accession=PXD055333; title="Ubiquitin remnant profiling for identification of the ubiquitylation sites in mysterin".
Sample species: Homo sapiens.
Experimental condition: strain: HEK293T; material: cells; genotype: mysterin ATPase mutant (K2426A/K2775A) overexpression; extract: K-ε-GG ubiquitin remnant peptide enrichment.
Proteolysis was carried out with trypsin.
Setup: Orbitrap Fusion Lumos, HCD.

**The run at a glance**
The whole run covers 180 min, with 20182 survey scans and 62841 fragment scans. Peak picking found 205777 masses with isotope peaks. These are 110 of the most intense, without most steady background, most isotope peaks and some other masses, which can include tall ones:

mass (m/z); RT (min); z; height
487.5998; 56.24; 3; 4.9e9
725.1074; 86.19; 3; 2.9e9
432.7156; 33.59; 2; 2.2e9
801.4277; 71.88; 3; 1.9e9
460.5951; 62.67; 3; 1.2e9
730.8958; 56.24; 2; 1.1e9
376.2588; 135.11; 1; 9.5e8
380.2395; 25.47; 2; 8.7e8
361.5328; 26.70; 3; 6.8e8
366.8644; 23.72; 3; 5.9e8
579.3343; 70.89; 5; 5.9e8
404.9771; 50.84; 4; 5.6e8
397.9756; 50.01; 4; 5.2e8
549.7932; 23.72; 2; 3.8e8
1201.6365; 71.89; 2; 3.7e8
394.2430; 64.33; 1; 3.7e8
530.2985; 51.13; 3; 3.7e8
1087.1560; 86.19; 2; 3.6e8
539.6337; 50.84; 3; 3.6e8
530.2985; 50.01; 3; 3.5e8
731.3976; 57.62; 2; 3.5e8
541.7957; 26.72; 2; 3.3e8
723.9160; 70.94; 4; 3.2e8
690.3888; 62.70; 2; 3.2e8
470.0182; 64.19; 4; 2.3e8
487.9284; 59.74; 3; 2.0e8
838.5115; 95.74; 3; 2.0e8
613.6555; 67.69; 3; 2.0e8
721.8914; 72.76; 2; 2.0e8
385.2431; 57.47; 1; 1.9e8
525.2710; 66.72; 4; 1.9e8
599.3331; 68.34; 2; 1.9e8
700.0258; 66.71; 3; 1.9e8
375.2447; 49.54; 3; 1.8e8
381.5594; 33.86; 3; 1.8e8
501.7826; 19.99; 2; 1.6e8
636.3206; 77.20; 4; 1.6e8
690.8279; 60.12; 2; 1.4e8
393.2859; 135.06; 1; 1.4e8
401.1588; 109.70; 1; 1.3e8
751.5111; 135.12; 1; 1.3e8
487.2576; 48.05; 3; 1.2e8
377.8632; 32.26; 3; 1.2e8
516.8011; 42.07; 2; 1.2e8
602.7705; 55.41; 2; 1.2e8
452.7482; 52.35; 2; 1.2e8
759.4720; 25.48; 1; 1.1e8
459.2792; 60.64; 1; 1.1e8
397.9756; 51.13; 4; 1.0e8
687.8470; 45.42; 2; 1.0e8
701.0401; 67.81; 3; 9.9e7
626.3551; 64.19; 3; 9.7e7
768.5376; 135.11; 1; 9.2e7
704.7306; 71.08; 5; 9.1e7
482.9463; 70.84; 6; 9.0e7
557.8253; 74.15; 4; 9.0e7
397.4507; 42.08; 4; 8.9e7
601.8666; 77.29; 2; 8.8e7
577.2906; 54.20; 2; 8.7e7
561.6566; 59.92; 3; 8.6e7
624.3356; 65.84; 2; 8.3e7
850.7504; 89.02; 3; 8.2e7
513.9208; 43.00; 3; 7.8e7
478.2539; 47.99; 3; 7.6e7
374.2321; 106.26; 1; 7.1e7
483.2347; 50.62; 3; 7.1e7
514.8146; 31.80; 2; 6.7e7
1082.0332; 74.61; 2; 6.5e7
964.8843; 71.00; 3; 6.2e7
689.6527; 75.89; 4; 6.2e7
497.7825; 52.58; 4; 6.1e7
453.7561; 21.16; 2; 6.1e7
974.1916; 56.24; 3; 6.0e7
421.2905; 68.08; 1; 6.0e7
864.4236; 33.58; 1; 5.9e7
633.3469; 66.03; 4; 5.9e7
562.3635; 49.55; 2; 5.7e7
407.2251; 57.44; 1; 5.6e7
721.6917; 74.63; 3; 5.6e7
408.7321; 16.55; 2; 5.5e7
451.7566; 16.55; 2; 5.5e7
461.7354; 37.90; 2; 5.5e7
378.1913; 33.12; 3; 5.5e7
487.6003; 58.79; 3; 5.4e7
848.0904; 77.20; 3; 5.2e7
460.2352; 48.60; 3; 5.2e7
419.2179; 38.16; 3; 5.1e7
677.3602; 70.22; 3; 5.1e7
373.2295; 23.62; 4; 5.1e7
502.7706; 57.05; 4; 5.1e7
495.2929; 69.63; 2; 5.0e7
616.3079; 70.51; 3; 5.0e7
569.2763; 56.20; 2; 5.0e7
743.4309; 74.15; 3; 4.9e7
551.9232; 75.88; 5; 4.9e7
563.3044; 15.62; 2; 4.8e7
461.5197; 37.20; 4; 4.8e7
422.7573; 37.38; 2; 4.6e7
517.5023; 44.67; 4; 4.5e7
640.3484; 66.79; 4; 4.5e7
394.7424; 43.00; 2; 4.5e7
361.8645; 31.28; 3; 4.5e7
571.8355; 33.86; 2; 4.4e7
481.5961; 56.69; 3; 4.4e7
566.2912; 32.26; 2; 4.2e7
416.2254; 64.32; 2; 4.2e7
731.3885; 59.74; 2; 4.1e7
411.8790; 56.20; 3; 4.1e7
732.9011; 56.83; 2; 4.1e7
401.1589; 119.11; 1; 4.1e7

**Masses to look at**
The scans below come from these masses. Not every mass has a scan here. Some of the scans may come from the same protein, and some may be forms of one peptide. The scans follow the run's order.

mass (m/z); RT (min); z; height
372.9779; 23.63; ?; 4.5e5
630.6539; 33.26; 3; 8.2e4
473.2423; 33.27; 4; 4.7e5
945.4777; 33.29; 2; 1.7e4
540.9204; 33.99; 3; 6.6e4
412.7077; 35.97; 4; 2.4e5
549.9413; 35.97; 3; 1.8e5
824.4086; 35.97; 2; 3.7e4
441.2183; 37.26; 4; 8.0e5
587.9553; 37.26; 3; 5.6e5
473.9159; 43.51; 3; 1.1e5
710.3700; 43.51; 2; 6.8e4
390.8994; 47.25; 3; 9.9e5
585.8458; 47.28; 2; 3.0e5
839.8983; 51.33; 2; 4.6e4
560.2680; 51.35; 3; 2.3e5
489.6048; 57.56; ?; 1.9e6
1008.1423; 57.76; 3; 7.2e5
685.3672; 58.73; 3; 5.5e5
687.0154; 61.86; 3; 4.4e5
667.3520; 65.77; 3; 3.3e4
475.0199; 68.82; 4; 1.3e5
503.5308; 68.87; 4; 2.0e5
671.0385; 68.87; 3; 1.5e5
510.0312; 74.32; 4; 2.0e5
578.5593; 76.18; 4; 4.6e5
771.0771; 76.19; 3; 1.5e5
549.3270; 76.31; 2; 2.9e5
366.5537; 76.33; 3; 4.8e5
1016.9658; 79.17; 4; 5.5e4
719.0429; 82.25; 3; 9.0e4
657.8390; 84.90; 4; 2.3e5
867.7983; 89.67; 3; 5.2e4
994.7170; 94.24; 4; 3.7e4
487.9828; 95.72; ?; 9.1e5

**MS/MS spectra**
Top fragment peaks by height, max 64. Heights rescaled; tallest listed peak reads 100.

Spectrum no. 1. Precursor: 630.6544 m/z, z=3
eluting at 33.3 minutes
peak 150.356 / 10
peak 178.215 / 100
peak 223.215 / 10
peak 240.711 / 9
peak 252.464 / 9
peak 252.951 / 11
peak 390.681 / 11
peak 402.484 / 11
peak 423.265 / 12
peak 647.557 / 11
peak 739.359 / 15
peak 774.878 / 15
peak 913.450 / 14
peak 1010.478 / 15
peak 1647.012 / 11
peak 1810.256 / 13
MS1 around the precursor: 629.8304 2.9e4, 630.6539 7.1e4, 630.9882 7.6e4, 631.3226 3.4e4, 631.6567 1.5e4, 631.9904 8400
Fragment assignments: 739.36 = y14^2, 774.88 = y15^2, 913.45 = y9, 1010.48 = y10
Putative peptide: K(+114.04)VAHSDKPGSTSTASFR
Assignment confidence: 90%
Protein: Vesicle-associated membrane protein-associated protein A (VAPA, Q9P0L0)

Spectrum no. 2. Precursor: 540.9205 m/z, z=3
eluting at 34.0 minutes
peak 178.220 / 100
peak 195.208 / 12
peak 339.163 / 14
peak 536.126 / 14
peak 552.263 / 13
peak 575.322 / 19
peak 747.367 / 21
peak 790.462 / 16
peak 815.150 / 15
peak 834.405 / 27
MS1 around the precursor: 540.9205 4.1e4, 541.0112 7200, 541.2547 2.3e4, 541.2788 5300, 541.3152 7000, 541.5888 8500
Fragment assignments: 339.16 = b3-18, 575.32 = y4, 747.37 = y6, 834.41 = y7
Putative peptide: EQVAEETSGDSK(+114.04)AR
Assignment confidence: 60%
Protein: Replication factor C subunit 1 (RFC1, P35251), if the peptide is right

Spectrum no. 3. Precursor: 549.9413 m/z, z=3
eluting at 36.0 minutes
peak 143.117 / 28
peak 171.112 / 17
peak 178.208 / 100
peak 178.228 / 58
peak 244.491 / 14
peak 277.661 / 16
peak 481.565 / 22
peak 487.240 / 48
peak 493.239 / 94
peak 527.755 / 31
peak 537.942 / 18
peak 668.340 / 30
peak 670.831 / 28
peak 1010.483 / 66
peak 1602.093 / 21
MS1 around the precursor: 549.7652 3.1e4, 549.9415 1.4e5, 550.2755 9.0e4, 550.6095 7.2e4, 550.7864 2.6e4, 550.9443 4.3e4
Fragment assignments: 143.12 = a2, 171.11 = b2, 493.24 = y14^3, 668.34 = y6, 670.83 = y13^2, 1010.48 = y10
Putative peptide: VAHSDKPGSTSTASFR
Assignment confidence: 90%
Protein: Vesicle-associated membrane protein-associated protein A (VAPA, Q9P0L0)

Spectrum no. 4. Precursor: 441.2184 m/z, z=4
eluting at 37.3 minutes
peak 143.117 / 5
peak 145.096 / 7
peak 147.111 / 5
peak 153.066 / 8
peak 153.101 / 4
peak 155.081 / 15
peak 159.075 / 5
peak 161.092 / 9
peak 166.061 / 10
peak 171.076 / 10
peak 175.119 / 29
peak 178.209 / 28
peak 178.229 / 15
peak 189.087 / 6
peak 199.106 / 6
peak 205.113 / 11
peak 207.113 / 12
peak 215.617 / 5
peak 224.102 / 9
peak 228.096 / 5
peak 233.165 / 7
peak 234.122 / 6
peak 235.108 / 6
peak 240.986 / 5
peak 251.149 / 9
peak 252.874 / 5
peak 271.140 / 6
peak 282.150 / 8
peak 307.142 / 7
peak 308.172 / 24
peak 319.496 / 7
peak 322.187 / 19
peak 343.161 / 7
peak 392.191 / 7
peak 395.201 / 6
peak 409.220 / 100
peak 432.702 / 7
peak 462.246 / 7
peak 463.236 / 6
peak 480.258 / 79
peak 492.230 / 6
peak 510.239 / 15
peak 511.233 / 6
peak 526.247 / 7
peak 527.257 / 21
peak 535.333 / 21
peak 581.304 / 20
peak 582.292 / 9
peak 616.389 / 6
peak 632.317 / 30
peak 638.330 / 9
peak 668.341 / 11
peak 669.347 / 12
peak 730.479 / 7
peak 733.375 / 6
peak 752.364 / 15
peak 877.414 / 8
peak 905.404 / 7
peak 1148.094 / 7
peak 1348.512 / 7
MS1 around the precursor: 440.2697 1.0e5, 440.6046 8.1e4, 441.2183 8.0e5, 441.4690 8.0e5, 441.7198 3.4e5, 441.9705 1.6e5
Fragment assignments: 143.12 = a2, 153.10 = b2-18, 155.08 = internal PG, 159.08 = internal AS, 161.09 = internal ST-28, 171.08 = internal ST-18, 175.12 = y1, 189.09 = internal ST, 205.11 = y3^2, 207.11 = internal SF-28, 235.11 = internal SF, 282.15 = y5-18^2, 308.17 = b3, 322.19 = y2, 343.16 = internal PGST, 392.19 = y3-17, 395.20 = b4, 409.22 = y3, 462.25 = y4-18, 463.24 = y4-17, 480.26 = y4, 510.24 = b5, 581.30 = y5, 668.34 = y6, 752.36 = b6
Putative peptide: VAHSDK(+114.04)PGSTSTASFR
Assignment confidence: 99%
Protein: Vesicle-associated membrane protein-associated protein A (VAPA, Q9P0L0)

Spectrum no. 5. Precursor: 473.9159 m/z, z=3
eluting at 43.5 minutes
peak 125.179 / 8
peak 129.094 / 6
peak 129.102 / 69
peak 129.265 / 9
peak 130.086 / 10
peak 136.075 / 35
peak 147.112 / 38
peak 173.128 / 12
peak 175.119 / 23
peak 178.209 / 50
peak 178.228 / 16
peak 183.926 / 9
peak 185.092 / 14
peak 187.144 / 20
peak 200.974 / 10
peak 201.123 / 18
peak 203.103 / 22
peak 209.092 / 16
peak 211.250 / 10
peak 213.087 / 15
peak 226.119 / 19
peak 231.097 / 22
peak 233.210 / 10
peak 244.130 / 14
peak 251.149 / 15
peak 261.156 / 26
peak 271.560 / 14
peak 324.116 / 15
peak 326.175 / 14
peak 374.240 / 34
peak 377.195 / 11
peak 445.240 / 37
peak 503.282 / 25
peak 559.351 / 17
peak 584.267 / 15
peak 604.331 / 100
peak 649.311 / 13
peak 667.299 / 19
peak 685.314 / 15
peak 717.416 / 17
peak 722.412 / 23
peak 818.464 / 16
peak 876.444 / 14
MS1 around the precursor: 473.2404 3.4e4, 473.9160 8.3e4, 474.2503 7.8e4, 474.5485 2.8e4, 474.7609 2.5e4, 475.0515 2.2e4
Fragment assignments: 129.10 = y1-18, 130.09 = y1-17, 147.11 = y1, 203.10 = a2, 213.09 = b2-18, 231.10 = b2, 244.13 = y2-17, 261.16 = y2, 374.24 = y3, 503.28 = y4, 584.27 = b4-18, 604.33 = y5, 685.31 = b5-18, 717.42 = y6, 818.46 = y7
Putative peptide: ETEK(+114.04)TLTELNK
Assignment confidence: 99%
Protein: Synaptosomal-associated protein 23 (SNAP23, O00161)

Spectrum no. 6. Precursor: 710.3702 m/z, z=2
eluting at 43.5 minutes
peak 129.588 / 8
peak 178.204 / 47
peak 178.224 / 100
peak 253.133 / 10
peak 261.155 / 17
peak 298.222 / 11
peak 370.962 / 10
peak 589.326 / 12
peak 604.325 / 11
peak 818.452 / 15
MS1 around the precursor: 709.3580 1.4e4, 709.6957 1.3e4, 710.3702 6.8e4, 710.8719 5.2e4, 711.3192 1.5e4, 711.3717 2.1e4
The same neutral mass as scan 5, at another charge and at about the same time. The peaks in common include that scan's y2, y5 and y7.
Fragment assignments: 261.16 = y2, 604.33 = y5, 818.45 = y7
Putative peptide: ETEK(+114.04)TLTELNK
Assignment confidence: 90%
Protein: Synaptosomal-associated protein 23 (SNAP23, O00161)

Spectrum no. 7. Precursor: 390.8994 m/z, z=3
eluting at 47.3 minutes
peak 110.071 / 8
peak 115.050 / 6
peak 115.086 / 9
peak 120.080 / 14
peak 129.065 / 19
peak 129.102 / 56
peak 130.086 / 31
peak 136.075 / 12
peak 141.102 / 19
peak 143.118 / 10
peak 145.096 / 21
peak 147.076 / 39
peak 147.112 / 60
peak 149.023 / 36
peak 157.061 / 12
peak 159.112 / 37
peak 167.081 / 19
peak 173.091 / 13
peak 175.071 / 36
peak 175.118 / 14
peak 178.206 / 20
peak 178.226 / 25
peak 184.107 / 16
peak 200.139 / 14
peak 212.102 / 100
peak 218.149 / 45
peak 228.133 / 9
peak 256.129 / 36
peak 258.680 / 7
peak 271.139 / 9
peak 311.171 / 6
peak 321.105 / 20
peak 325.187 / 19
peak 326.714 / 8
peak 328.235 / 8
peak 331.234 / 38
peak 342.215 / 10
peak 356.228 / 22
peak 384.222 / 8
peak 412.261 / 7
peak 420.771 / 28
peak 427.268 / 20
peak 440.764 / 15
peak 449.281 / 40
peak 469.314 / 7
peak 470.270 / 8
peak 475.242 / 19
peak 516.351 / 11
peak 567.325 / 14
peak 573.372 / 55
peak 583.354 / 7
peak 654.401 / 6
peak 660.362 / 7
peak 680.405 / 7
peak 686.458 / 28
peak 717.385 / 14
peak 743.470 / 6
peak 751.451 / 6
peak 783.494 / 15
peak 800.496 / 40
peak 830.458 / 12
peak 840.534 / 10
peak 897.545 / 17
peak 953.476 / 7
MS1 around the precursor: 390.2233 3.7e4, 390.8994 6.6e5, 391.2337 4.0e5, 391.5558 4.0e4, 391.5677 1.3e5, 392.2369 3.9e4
Fragment assignments: 129.10 = y1-18, 130.09 = y1-17, 147.08 = a2, 147.11 = y1, 157.06 = b2-18, 175.07 = b2, 200.14 = y2-18, 218.15 = y2, 256.13 = b3-18, 311.17 = internal VPN, 325.19 = internal PNI, 331.23 = y3, 427.27 = internal K(+114.04)LA, 440.76 = y7-17^2, 449.28 = y7^2, 469.31 = internal IK(+114.04)L, 470.27 = internal NIK(+114.04), 567.33 = internal PNIK(+114.04), 573.37 = y4, 583.35 = internal NIK(+114.04)L, 680.41 = internal PNIK(+114.04)L, 686.46 = y5, 800.50 = y6, 897.55 = y7
Putative peptide: SSVPNIK(+114.04)LAK
Assignment confidence: 99%
Protein: Claudin-12 (CLDN12, P56749)

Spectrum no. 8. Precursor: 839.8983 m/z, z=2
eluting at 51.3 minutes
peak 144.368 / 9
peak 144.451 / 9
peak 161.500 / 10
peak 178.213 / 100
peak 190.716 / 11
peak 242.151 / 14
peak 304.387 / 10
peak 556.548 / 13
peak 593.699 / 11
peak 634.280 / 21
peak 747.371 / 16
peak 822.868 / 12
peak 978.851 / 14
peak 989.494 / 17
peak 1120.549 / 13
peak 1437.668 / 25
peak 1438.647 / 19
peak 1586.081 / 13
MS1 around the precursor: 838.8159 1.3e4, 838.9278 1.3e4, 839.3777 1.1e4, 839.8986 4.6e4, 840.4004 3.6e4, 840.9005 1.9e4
Fragment assignments: 242.15 = b2, 634.28 = y5, 747.37 = y6, 989.49 = y7, 1120.55 = y8, 1437.67 = y11
Putative peptide: LQGEMMK(+114.04)LSEENR
Assignment confidence: 90%
Protein: Vesicle-associated membrane protein-associated protein A (VAPA, Q9P0L0)

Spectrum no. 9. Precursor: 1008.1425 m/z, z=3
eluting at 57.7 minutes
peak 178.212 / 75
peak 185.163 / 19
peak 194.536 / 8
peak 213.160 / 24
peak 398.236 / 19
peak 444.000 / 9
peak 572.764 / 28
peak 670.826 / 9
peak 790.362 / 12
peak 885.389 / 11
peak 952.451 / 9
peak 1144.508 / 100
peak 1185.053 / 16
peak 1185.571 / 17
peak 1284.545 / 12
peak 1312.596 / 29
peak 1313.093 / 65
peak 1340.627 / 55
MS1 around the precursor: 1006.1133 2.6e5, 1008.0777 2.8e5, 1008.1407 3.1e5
Fragment assignments: 185.16 = a2, 213.16 = b2, 398.24 = b4, 572.76 = y9^2, 670.83 = y11^2, 790.36 = y6, 1144.51 = y9, 1312.60 = y21^2, 1313.09 = y21^2 isotope, 1340.63 = y11
Putative peptide: VIANPPK(+114.04)AEEEQTC(+57.02)PVPQEEEEEVR with an M+1 precursor
Assignment confidence: 60%
Protein: Adiponectin receptor protein 1 (ADIPOR1, Q96A54), if the peptide is right

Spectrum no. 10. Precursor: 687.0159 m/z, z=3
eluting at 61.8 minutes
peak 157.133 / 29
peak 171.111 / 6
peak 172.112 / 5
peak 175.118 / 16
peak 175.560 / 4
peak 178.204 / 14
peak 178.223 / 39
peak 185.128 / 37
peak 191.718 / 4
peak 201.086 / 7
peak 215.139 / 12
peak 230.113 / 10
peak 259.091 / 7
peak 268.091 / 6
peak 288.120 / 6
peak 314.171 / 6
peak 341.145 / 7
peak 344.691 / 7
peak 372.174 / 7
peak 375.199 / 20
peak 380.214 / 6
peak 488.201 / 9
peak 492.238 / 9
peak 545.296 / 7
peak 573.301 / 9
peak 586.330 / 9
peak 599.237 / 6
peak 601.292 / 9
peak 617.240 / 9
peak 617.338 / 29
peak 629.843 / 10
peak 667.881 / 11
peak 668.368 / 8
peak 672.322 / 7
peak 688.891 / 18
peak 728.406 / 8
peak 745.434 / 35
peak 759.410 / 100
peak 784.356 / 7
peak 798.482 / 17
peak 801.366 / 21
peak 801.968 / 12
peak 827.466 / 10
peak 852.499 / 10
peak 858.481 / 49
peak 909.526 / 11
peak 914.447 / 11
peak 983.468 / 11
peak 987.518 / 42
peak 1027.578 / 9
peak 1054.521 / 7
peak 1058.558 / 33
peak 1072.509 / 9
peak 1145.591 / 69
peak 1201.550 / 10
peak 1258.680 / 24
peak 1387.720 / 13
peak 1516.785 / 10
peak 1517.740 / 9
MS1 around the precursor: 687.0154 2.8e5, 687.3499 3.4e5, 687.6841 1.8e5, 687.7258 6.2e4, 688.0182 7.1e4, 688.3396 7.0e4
Fragment assignments: 157.13 = a2, 175.12 = y1, 185.13 = b2, 201.09 = internal AE, 230.11 = internal TQ, 259.09 = internal EE, 288.12 = internal SAE, 314.17 = b3, 344.69 = y5^2, 372.17 = internal EEI, 375.20 = y3, 380.21 = y6^2, 488.20 = internal ETQE, 573.30 = y10^2, 617.34 = y4, 629.84 = y11^2, 672.32 = b6, 759.41 = y6, 801.37 = b7, 858.48 = y7, 914.45 = b8, 983.47 = b9-18, 987.52 = y8, 1054.52 = b10-18, 1058.56 = y9, 1072.51 = b10, 1145.59 = y10, 1201.55 = b11, 1258.68 = y11, 1387.72 = y12
Putative peptide: LAETQEEISAEVAAK(+114.04)AER
Assignment confidence: 99%
Protein: Putative RNA-binding protein Luc7-like 2 (LUC7L2, Q9Y383)

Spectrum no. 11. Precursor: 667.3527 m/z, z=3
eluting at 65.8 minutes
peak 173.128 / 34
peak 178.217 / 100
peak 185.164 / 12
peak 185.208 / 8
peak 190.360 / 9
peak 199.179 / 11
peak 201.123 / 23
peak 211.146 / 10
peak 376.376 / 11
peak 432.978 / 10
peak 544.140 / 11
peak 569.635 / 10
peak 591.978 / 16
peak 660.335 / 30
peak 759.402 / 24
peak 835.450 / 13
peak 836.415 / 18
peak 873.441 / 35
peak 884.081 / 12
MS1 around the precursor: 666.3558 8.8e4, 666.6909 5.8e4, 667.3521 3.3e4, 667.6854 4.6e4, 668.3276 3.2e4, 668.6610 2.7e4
Fragment assignments: 173.13 = a2, 201.12 = b2, 660.34 = y5, 759.40 = y6, 873.44 = y7
Putative peptide: SLLSQK(+114.04)ENINVLDQER
Assignment confidence: 90%
Protein: Serine/threonine-protein phosphatase 6 regulatory ankyrin repeat subunit C (ANKRD52, Q8NB46)

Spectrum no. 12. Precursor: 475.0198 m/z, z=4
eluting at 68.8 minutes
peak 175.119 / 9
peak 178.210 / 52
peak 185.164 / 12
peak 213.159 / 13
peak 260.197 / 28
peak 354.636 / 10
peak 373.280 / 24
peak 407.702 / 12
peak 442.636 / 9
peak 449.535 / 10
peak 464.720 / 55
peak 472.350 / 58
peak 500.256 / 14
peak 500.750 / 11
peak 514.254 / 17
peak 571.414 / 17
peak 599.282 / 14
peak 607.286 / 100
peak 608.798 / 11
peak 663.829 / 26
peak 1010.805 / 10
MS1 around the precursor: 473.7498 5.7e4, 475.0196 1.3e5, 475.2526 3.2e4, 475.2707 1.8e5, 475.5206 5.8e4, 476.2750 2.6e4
Fragment assignments: 185.16 = internal LV-28, 213.16 = internal LV, 260.20 = y2, 373.28 = y3, 407.70 = b8^2, 464.72 = b9^2, 472.35 = y4, 514.25 = b10^2, 571.41 = y5, 607.29 = b12^2, 663.83 = b13^2
Putative peptide: KGTMTTGHNVADLVVILK
Assignment confidence: 90%
Protein: Interleukin enhancer-binding factor 2 (ILF2, Q12905)

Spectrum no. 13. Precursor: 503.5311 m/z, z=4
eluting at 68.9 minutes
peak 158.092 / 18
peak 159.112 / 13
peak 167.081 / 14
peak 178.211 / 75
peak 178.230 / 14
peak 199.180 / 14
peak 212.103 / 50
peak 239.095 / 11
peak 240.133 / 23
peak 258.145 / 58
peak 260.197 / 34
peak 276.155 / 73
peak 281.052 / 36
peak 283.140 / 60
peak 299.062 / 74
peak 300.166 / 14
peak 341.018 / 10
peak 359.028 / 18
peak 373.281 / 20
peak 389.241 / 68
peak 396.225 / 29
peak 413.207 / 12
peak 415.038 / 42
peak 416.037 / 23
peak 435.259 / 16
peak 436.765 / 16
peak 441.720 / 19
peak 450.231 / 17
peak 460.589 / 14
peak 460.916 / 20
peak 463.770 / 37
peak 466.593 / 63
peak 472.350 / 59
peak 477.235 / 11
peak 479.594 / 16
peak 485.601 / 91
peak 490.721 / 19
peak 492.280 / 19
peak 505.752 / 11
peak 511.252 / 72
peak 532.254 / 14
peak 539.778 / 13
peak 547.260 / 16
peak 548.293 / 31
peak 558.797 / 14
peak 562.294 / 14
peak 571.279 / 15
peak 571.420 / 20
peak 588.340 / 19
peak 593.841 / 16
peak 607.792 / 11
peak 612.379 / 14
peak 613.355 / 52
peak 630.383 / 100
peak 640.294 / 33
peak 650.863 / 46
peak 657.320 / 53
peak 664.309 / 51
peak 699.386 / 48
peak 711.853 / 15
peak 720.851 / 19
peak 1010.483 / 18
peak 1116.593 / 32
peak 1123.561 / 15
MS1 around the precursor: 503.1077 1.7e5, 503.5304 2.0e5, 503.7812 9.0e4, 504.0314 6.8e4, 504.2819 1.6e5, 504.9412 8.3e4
Against scan 12, the neutral mass is about 114.05 Da heavier. Shared peaks include scan 12's y2, y3, y4 and y5. Moved by the same mass, divided by the ion's charge: that scan's b10^2 to 571.28, b12^2 to 664.31, b13^2 to 720.85.
Fragment assignments: 260.20 = y2, 283.14 = b2-17, 300.17 = b2, 373.28 = y3, 472.35 = y4, 532.25 = b4, 571.28 = b10^2, 571.42 = y5, 630.38 = y12-18^2, 664.31 = b12^2, 711.85 = b13-18^2, 720.85 = b13^2
Putative peptide: K(+114.04)GTMTTGHNVADLVVILK
Assignment confidence: 90%
Protein: Interleukin enhancer-binding factor 2 (ILF2, Q12905)

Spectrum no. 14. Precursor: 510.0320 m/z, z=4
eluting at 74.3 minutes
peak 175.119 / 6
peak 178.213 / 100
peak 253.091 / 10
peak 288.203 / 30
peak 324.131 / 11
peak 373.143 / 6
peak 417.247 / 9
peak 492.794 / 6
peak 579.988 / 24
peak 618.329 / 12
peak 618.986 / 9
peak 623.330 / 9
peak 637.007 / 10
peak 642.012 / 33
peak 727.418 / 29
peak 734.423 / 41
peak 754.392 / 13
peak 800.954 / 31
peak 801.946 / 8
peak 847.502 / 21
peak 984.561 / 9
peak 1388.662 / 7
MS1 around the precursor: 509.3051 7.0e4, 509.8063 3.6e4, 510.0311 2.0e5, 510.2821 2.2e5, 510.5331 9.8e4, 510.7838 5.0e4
Fragment assignments: 175.12 = y1, 288.20 = y2, 324.13 = internal ADH, 417.25 = y3, 492.79 = y8^2, 579.99 = y14^3, 618.33 = y15^3, 642.01 = y16^3, 727.42 = y12^2, 734.42 = y6, 754.39 = b13^2, 800.95 = y13^2, 847.50 = y7, 984.56 = y8
Putative peptide: LADHFGGK(+114.04)LHLGFIEIR
Assignment confidence: 99%
Protein: Putative RNA-binding protein Luc7-like 2 (LUC7L2, Q9Y383)

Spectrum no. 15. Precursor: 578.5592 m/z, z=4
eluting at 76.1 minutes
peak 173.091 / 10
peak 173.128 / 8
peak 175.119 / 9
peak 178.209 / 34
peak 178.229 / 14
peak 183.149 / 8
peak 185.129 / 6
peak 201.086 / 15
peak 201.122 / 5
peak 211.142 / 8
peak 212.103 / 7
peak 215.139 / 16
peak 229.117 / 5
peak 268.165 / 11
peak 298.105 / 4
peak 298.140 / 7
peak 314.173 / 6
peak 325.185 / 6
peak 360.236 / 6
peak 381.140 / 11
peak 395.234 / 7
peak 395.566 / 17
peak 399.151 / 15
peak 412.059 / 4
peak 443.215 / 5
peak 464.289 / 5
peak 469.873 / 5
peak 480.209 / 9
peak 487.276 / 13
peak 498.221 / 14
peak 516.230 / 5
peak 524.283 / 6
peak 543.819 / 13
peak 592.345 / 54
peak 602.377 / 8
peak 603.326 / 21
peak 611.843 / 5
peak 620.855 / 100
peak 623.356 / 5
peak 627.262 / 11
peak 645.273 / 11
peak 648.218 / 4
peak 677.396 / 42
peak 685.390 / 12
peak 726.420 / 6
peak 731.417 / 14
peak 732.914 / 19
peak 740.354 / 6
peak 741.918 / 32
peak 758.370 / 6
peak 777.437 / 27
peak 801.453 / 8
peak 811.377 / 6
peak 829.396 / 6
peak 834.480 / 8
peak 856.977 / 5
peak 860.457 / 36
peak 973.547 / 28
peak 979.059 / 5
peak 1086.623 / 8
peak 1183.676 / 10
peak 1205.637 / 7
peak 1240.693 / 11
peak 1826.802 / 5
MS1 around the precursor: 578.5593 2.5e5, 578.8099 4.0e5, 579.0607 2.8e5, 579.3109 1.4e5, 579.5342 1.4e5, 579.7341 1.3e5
Fragment assignments: 173.09 = a2, 173.13 = internal TV-28, 175.12 = y1, 185.13 = internal LA, 201.09 = b2, 201.12 = internal TV, 229.12 = internal VE, 268.17 = internal LGP, 298.11 = b3-18, 314.17 = internal ELA, 325.19 = y7^3, 360.24 = y3, 395.23 = y9^3, 399.15 = b4-18, 443.22 = internal ELAE, 487.28 = y7^2, 498.22 = b5-18, 516.23 = b5, 543.82 = y8^2, 592.35 = y9^2, 602.38 = y4, 611.84 = y10-18^2, 620.86 = y10^2, 627.26 = b6-18, 645.27 = b6, 677.40 = y11^2, 731.42 = y5, 732.91 = y12-18^2, 740.35 = b7-18, 741.92 = y12^2, 777.44 = y13^2, 811.38 = b8-18, 829.40 = b8, 860.46 = y6, 973.55 = y7, 1086.62 = y8, 1183.68 = y9, 1240.69 = y10
Putative peptide: EADTVELAELGPLLEEK(+114.04)GKR
Assignment confidence: 95%
Also possible: EADTVELAELGPLLEEKGK(+114.04)R, 5%
The site of the modification is ambiguous.
Protein: Adiponectin receptor protein 1 (ADIPOR1, Q96A54)

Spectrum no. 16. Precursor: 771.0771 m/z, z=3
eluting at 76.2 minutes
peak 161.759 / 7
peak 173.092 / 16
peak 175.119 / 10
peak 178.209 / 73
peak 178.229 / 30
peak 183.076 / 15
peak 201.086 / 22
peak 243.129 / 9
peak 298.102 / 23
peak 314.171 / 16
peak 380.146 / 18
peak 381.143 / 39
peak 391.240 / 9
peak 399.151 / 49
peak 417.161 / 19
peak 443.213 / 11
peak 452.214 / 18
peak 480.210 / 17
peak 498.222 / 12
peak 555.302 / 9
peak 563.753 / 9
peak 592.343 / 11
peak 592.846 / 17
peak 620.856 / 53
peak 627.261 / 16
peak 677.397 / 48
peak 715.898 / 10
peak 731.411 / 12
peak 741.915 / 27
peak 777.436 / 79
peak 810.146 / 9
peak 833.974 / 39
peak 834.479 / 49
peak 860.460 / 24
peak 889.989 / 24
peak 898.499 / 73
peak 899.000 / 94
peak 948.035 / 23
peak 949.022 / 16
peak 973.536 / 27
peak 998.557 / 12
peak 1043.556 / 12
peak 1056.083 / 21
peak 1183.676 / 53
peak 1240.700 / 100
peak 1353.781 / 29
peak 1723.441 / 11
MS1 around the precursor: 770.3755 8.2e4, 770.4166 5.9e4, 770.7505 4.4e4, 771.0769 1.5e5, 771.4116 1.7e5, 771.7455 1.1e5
The same neutral mass as scan 15, at another charge and at about the same time. Shared peaks include scan 15's y7, y9, y9^2, y10, y10^2, y11^2, y12^2 and y13^2.
Fragment assignments: 173.09 = a2, 175.12 = y1, 183.08 = b2-18, 201.09 = b2, 298.10 = b3-18, 314.17 = internal ELA, 399.15 = b4-18, 417.16 = b4, 443.21 = internal ELAE, 498.22 = b5-18, 592.34 = y9^2, 620.86 = y10^2, 627.26 = b6-18, 677.40 = y11^2, 731.41 = y5, 741.92 = y12^2, 777.44 = y13^2, 833.97 = y14^2, 834.48 = y14^2 isotope, 860.46 = y6, 889.99 = y15-17^2, 898.50 = y15^2, 899.00 = y15^2 isotope, 948.04 = y16^2, 973.54 = y7, 998.56 = y17^2, 1056.08 = y18^2, 1183.68 = y9, 1240.70 = y10, 1353.78 = y11
Putative peptide: EADTVELAELGPLLEEK(+114.04)GKR
Assignment confidence: 60%
Also possible: EADTVELAELGPLLEEKGK(+114.04)R, 40%
The site of the modification is ambiguous.
Protein: Adiponectin receptor protein 1 (ADIPOR1, Q96A54)

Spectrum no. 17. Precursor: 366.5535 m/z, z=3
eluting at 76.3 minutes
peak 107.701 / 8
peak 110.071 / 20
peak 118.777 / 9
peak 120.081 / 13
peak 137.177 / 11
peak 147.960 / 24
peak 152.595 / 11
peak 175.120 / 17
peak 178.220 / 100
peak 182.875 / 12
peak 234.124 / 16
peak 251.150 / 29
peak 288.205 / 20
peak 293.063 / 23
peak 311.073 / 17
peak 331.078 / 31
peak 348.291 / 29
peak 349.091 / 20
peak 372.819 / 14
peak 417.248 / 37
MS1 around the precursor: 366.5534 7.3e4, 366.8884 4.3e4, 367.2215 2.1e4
Against scan 14, this peptide measures about 939.46 Da lighter. Shared peaks include scan 14's y1, y2 and y3.
Fragment assignments: 110.07 = imm. H, 120.08 = imm. F, 175.12 = y1, 251.15 = b2, 288.21 = y2, 417.25 = y3
Putative peptide: LHLGFIEIR
Assignment confidence: 98%
Protein: Putative RNA-binding protein Luc7-like 2 (LUC7L2, Q9Y383)

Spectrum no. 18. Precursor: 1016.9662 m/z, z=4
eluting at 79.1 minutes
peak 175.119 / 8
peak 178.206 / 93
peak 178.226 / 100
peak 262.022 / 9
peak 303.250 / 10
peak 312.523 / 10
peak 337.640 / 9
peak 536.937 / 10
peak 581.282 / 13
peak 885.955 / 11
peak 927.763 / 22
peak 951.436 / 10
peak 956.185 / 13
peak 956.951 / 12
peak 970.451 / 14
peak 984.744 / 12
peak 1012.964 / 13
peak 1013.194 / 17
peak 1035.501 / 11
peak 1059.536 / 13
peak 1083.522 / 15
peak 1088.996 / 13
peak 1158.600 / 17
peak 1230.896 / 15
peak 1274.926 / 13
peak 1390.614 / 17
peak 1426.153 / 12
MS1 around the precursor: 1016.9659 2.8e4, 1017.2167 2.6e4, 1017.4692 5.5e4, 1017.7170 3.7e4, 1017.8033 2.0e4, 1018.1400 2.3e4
Fragment assignments: none made
Putative peptide: unidentified

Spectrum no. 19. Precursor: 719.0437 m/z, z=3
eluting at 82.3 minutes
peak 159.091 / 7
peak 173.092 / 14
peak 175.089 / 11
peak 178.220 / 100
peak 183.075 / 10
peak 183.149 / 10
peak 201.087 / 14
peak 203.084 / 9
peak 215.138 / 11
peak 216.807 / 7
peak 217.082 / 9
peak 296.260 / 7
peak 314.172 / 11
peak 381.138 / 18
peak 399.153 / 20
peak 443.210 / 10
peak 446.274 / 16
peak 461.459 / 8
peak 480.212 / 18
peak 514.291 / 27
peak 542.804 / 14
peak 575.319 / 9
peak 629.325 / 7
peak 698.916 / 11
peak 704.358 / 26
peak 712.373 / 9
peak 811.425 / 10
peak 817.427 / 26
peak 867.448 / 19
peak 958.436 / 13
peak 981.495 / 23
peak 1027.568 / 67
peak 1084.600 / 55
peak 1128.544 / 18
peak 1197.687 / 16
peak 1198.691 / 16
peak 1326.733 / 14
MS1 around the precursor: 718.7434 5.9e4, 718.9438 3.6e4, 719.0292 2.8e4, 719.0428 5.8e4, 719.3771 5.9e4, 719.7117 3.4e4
Compared with scan 15, this peptide measures about 156.10 Da lighter. Shared peaks include scan 15's b2. Shifted by that mass, divided by the ion's charge: that scan's y4 to 446.27 (y3 here), y5 to 575.32 (y4 here), y6 to 704.36 (y5 here), y9 to 1027.57 (y8 here), y9^2 to 514.29 (y8^2 here).
Fragment assignments: 173.09 = a2, 183.08 = b2-18, 201.09 = b2, 217.08 = internal DT, 314.17 = internal ELA, 399.15 = b4-18, 443.21 = internal ELAE, 446.27 = y3, 514.29 = y8^2, 542.80 = y9^2, 575.32 = y4, 704.36 = y5, 817.43 = y6, 958.44 = b9, 1027.57 = y8, 1084.60 = y9, 1128.54 = b11, 1197.69 = y10, 1198.69 = y10 isotope, 1326.73 = y11
Putative peptide: EADTVELAELGPLLEEK(+114.04)GK
Assignment confidence: 95%
Protein: Adiponectin receptor protein 1 (ADIPOR1, Q96A54)

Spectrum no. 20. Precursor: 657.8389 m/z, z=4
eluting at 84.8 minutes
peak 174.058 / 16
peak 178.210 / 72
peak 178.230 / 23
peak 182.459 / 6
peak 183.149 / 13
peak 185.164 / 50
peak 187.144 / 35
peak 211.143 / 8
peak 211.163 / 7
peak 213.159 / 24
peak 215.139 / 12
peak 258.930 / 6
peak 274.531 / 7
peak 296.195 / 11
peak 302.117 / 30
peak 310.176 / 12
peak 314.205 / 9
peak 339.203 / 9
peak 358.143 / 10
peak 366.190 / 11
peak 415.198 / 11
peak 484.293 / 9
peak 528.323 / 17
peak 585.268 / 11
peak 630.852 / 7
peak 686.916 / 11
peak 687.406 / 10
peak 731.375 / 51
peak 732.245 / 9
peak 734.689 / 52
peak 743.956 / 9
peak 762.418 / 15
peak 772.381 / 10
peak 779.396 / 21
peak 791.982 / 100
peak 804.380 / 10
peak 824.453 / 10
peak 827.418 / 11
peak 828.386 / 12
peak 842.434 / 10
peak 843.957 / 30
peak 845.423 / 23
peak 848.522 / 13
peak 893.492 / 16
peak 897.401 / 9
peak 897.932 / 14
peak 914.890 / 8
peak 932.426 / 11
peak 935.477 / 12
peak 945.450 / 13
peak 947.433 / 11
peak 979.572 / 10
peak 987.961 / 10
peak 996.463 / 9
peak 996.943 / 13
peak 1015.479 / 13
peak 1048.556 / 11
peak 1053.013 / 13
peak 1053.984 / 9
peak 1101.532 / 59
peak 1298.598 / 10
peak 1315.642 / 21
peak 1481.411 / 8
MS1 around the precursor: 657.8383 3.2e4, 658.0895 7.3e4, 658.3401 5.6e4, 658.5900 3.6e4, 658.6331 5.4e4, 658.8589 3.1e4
Fragment assignments: 185.16 = a2, 213.16 = b2, 296.20 = b3-18, 310.18 = y2, 314.21 = b3, 339.20 = internal PLQ, 734.69 = y17^3, 772.38 = y18^3, 828.39 = y12^2, 932.43 = y14^2, 945.45 = y7, 987.96 = y15-17^2, 996.46 = y15^2, 1053.01 = y16^2, 1101.53 = y17^2, 1298.60 = y9-18
Putative peptide: VLTLPLQAHHAMEK(+114.04)MEEFVYK
Assignment confidence: 85%
Also possible: VLTLPLQAHHAMEKMEEFVYK(+114.04), 5%
The site of the modification is ambiguous.
Protein: Adiponectin receptor protein 1 (ADIPOR1, Q96A54)

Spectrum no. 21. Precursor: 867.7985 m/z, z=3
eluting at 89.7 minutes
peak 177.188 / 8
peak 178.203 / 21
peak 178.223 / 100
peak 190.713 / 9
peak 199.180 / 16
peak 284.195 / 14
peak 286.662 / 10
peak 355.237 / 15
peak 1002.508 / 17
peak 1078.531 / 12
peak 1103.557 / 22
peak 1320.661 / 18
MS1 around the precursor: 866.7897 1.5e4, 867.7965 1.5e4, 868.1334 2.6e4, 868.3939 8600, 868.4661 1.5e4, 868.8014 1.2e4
Fragment assignments: 199.18 = a2, 284.20 = b3, 355.24 = internal LGLA, 1078.53 = y9, 1320.66 = y10
Putative peptide: ILGLAIESQDAGIK(+114.04)TITMLDEQK
Assignment confidence: 60%
Protein: Synaptosomal-associated protein 23 (SNAP23, O00161), if the peptide is right

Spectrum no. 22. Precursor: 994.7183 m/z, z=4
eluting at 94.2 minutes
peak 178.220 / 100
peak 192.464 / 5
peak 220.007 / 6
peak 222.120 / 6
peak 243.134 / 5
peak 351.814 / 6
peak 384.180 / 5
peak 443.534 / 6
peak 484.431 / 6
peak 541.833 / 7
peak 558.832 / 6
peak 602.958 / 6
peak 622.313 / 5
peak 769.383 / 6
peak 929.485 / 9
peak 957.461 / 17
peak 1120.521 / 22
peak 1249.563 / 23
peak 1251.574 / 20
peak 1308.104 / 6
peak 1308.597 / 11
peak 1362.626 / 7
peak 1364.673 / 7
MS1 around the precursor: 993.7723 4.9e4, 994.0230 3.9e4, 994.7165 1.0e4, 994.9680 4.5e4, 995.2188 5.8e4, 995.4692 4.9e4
Fragment assignments: 622.31 = y4, 769.38 = y5, 957.46 = y7, 1120.52 = y8, 1249.56 = y9, 1308.60 = y22^2, 1362.63 = y10
Putative peptide: DSSVGK(+114.04)MIGQATAADQEKNPEGDGLLEYSTFNFWR
Assignment confidence: 45%
Also possible: DSSVGKMIGQATAADQEK(+114.04)NPEGDGLLEYSTFNFWR, 15%
The site of the modification is ambiguous.
Protein: Protein AF1q (MLLT11, Q13015), if the peptide is right

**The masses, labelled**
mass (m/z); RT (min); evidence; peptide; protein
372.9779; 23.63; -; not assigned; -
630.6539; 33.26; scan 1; K(+114.04)VAHSDKPGSTSTASFR; VAPA
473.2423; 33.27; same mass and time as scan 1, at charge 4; K(+114.04)VAHSDKPGSTSTASFR; VAPA
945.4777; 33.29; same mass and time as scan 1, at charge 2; K(+114.04)VAHSDKPGSTSTASFR; VAPA
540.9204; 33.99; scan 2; EQVAEETSGDSK(+114.04)AR (uncertain); RFC1, if the peptide is right
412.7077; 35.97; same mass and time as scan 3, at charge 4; VAHSDKPGSTSTASFR; VAPA
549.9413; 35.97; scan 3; VAHSDKPGSTSTASFR; VAPA
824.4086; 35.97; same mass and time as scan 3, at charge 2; VAHSDKPGSTSTASFR; VAPA
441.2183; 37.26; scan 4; VAHSDK(+114.04)PGSTSTASFR; VAPA
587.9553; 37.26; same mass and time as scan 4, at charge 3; VAHSDK(+114.04)PGSTSTASFR; VAPA
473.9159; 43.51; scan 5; ETEK(+114.04)TLTELNK; SNAP23
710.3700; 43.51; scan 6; ETEK(+114.04)TLTELNK; SNAP23
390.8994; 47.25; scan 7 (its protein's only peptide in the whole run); SSVPNIK(+114.04)LAK; CLDN12 (rests on one peptide)
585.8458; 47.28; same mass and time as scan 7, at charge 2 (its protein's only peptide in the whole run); SSVPNIK(+114.04)LAK; CLDN12 (rests on one peptide)
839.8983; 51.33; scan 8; LQGEMMK(+114.04)LSEENR; VAPA
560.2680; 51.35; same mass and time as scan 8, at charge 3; LQGEMMK(+114.04)LSEENR; VAPA
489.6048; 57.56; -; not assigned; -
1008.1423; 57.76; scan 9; VIANPPK(+114.04)AEEEQTC(+57.02)PVPQEEEEEVR with an M+1 precursor (uncertain); ADIPOR1, if the peptide is right
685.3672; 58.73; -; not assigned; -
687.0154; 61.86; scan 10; LAETQEEISAEVAAK(+114.04)AER; LUC7L2
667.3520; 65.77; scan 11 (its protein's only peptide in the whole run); SLLSQK(+114.04)ENINVLDQER; ANKRD52 (rests on one peptide)
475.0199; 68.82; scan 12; KGTMTTGHNVADLVVILK; ILF2
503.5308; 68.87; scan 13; K(+114.04)GTMTTGHNVADLVVILK; ILF2
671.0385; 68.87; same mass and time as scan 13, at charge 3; K(+114.04)GTMTTGHNVADLVVILK; ILF2
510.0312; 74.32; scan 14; LADHFGGK(+114.04)LHLGFIEIR; LUC7L2
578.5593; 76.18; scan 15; EADTVELAELGPLLEEK(+114.04)GKR (site uncertain); ADIPOR1
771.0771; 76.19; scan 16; EADTVELAELGPLLEEK(+114.04)GKR (site uncertain); ADIPOR1
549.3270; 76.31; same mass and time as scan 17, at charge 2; LHLGFIEIR; LUC7L2
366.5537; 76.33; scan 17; LHLGFIEIR; LUC7L2
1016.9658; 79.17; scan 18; not assigned; -
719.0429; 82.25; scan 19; EADTVELAELGPLLEEK(+114.04)GK; ADIPOR1
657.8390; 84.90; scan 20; VLTLPLQAHHAMEK(+114.04)MEEFVYK (site uncertain); ADIPOR1
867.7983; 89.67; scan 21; ILGLAIESQDAGIK(+114.04)TITMLDEQK (uncertain); SNAP23, if the peptide is right
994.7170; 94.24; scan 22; DSSVGK(+114.04)MIGQATAADQEKNPEGDGLLEYSTFNFWR (only a guess); MLLT11, if the peptide is right
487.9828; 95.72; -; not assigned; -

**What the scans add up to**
- Scans 1, 3, 4 and 8: 3 peptides of Vesicle-associated membrane protein-associated protein A (VAPA, Q9P0L0). These scans cover residues 182-194 and 205-221 of its 249 residues.
- Scans 10, 14 and 17: 3 peptides of Putative RNA-binding protein Luc7-like 2 (LUC7L2, Q9Y383). These scans cover residues 108-125 and 206-222 of its 392 residues.
- Scans 15, 16, 19 and 20: 3 peptides of Adiponectin receptor protein 1 (ADIPOR1, Q96A54). These scans cover residues 21-40 and 66-86 of its 375 residues. Scan 9 may belong here too.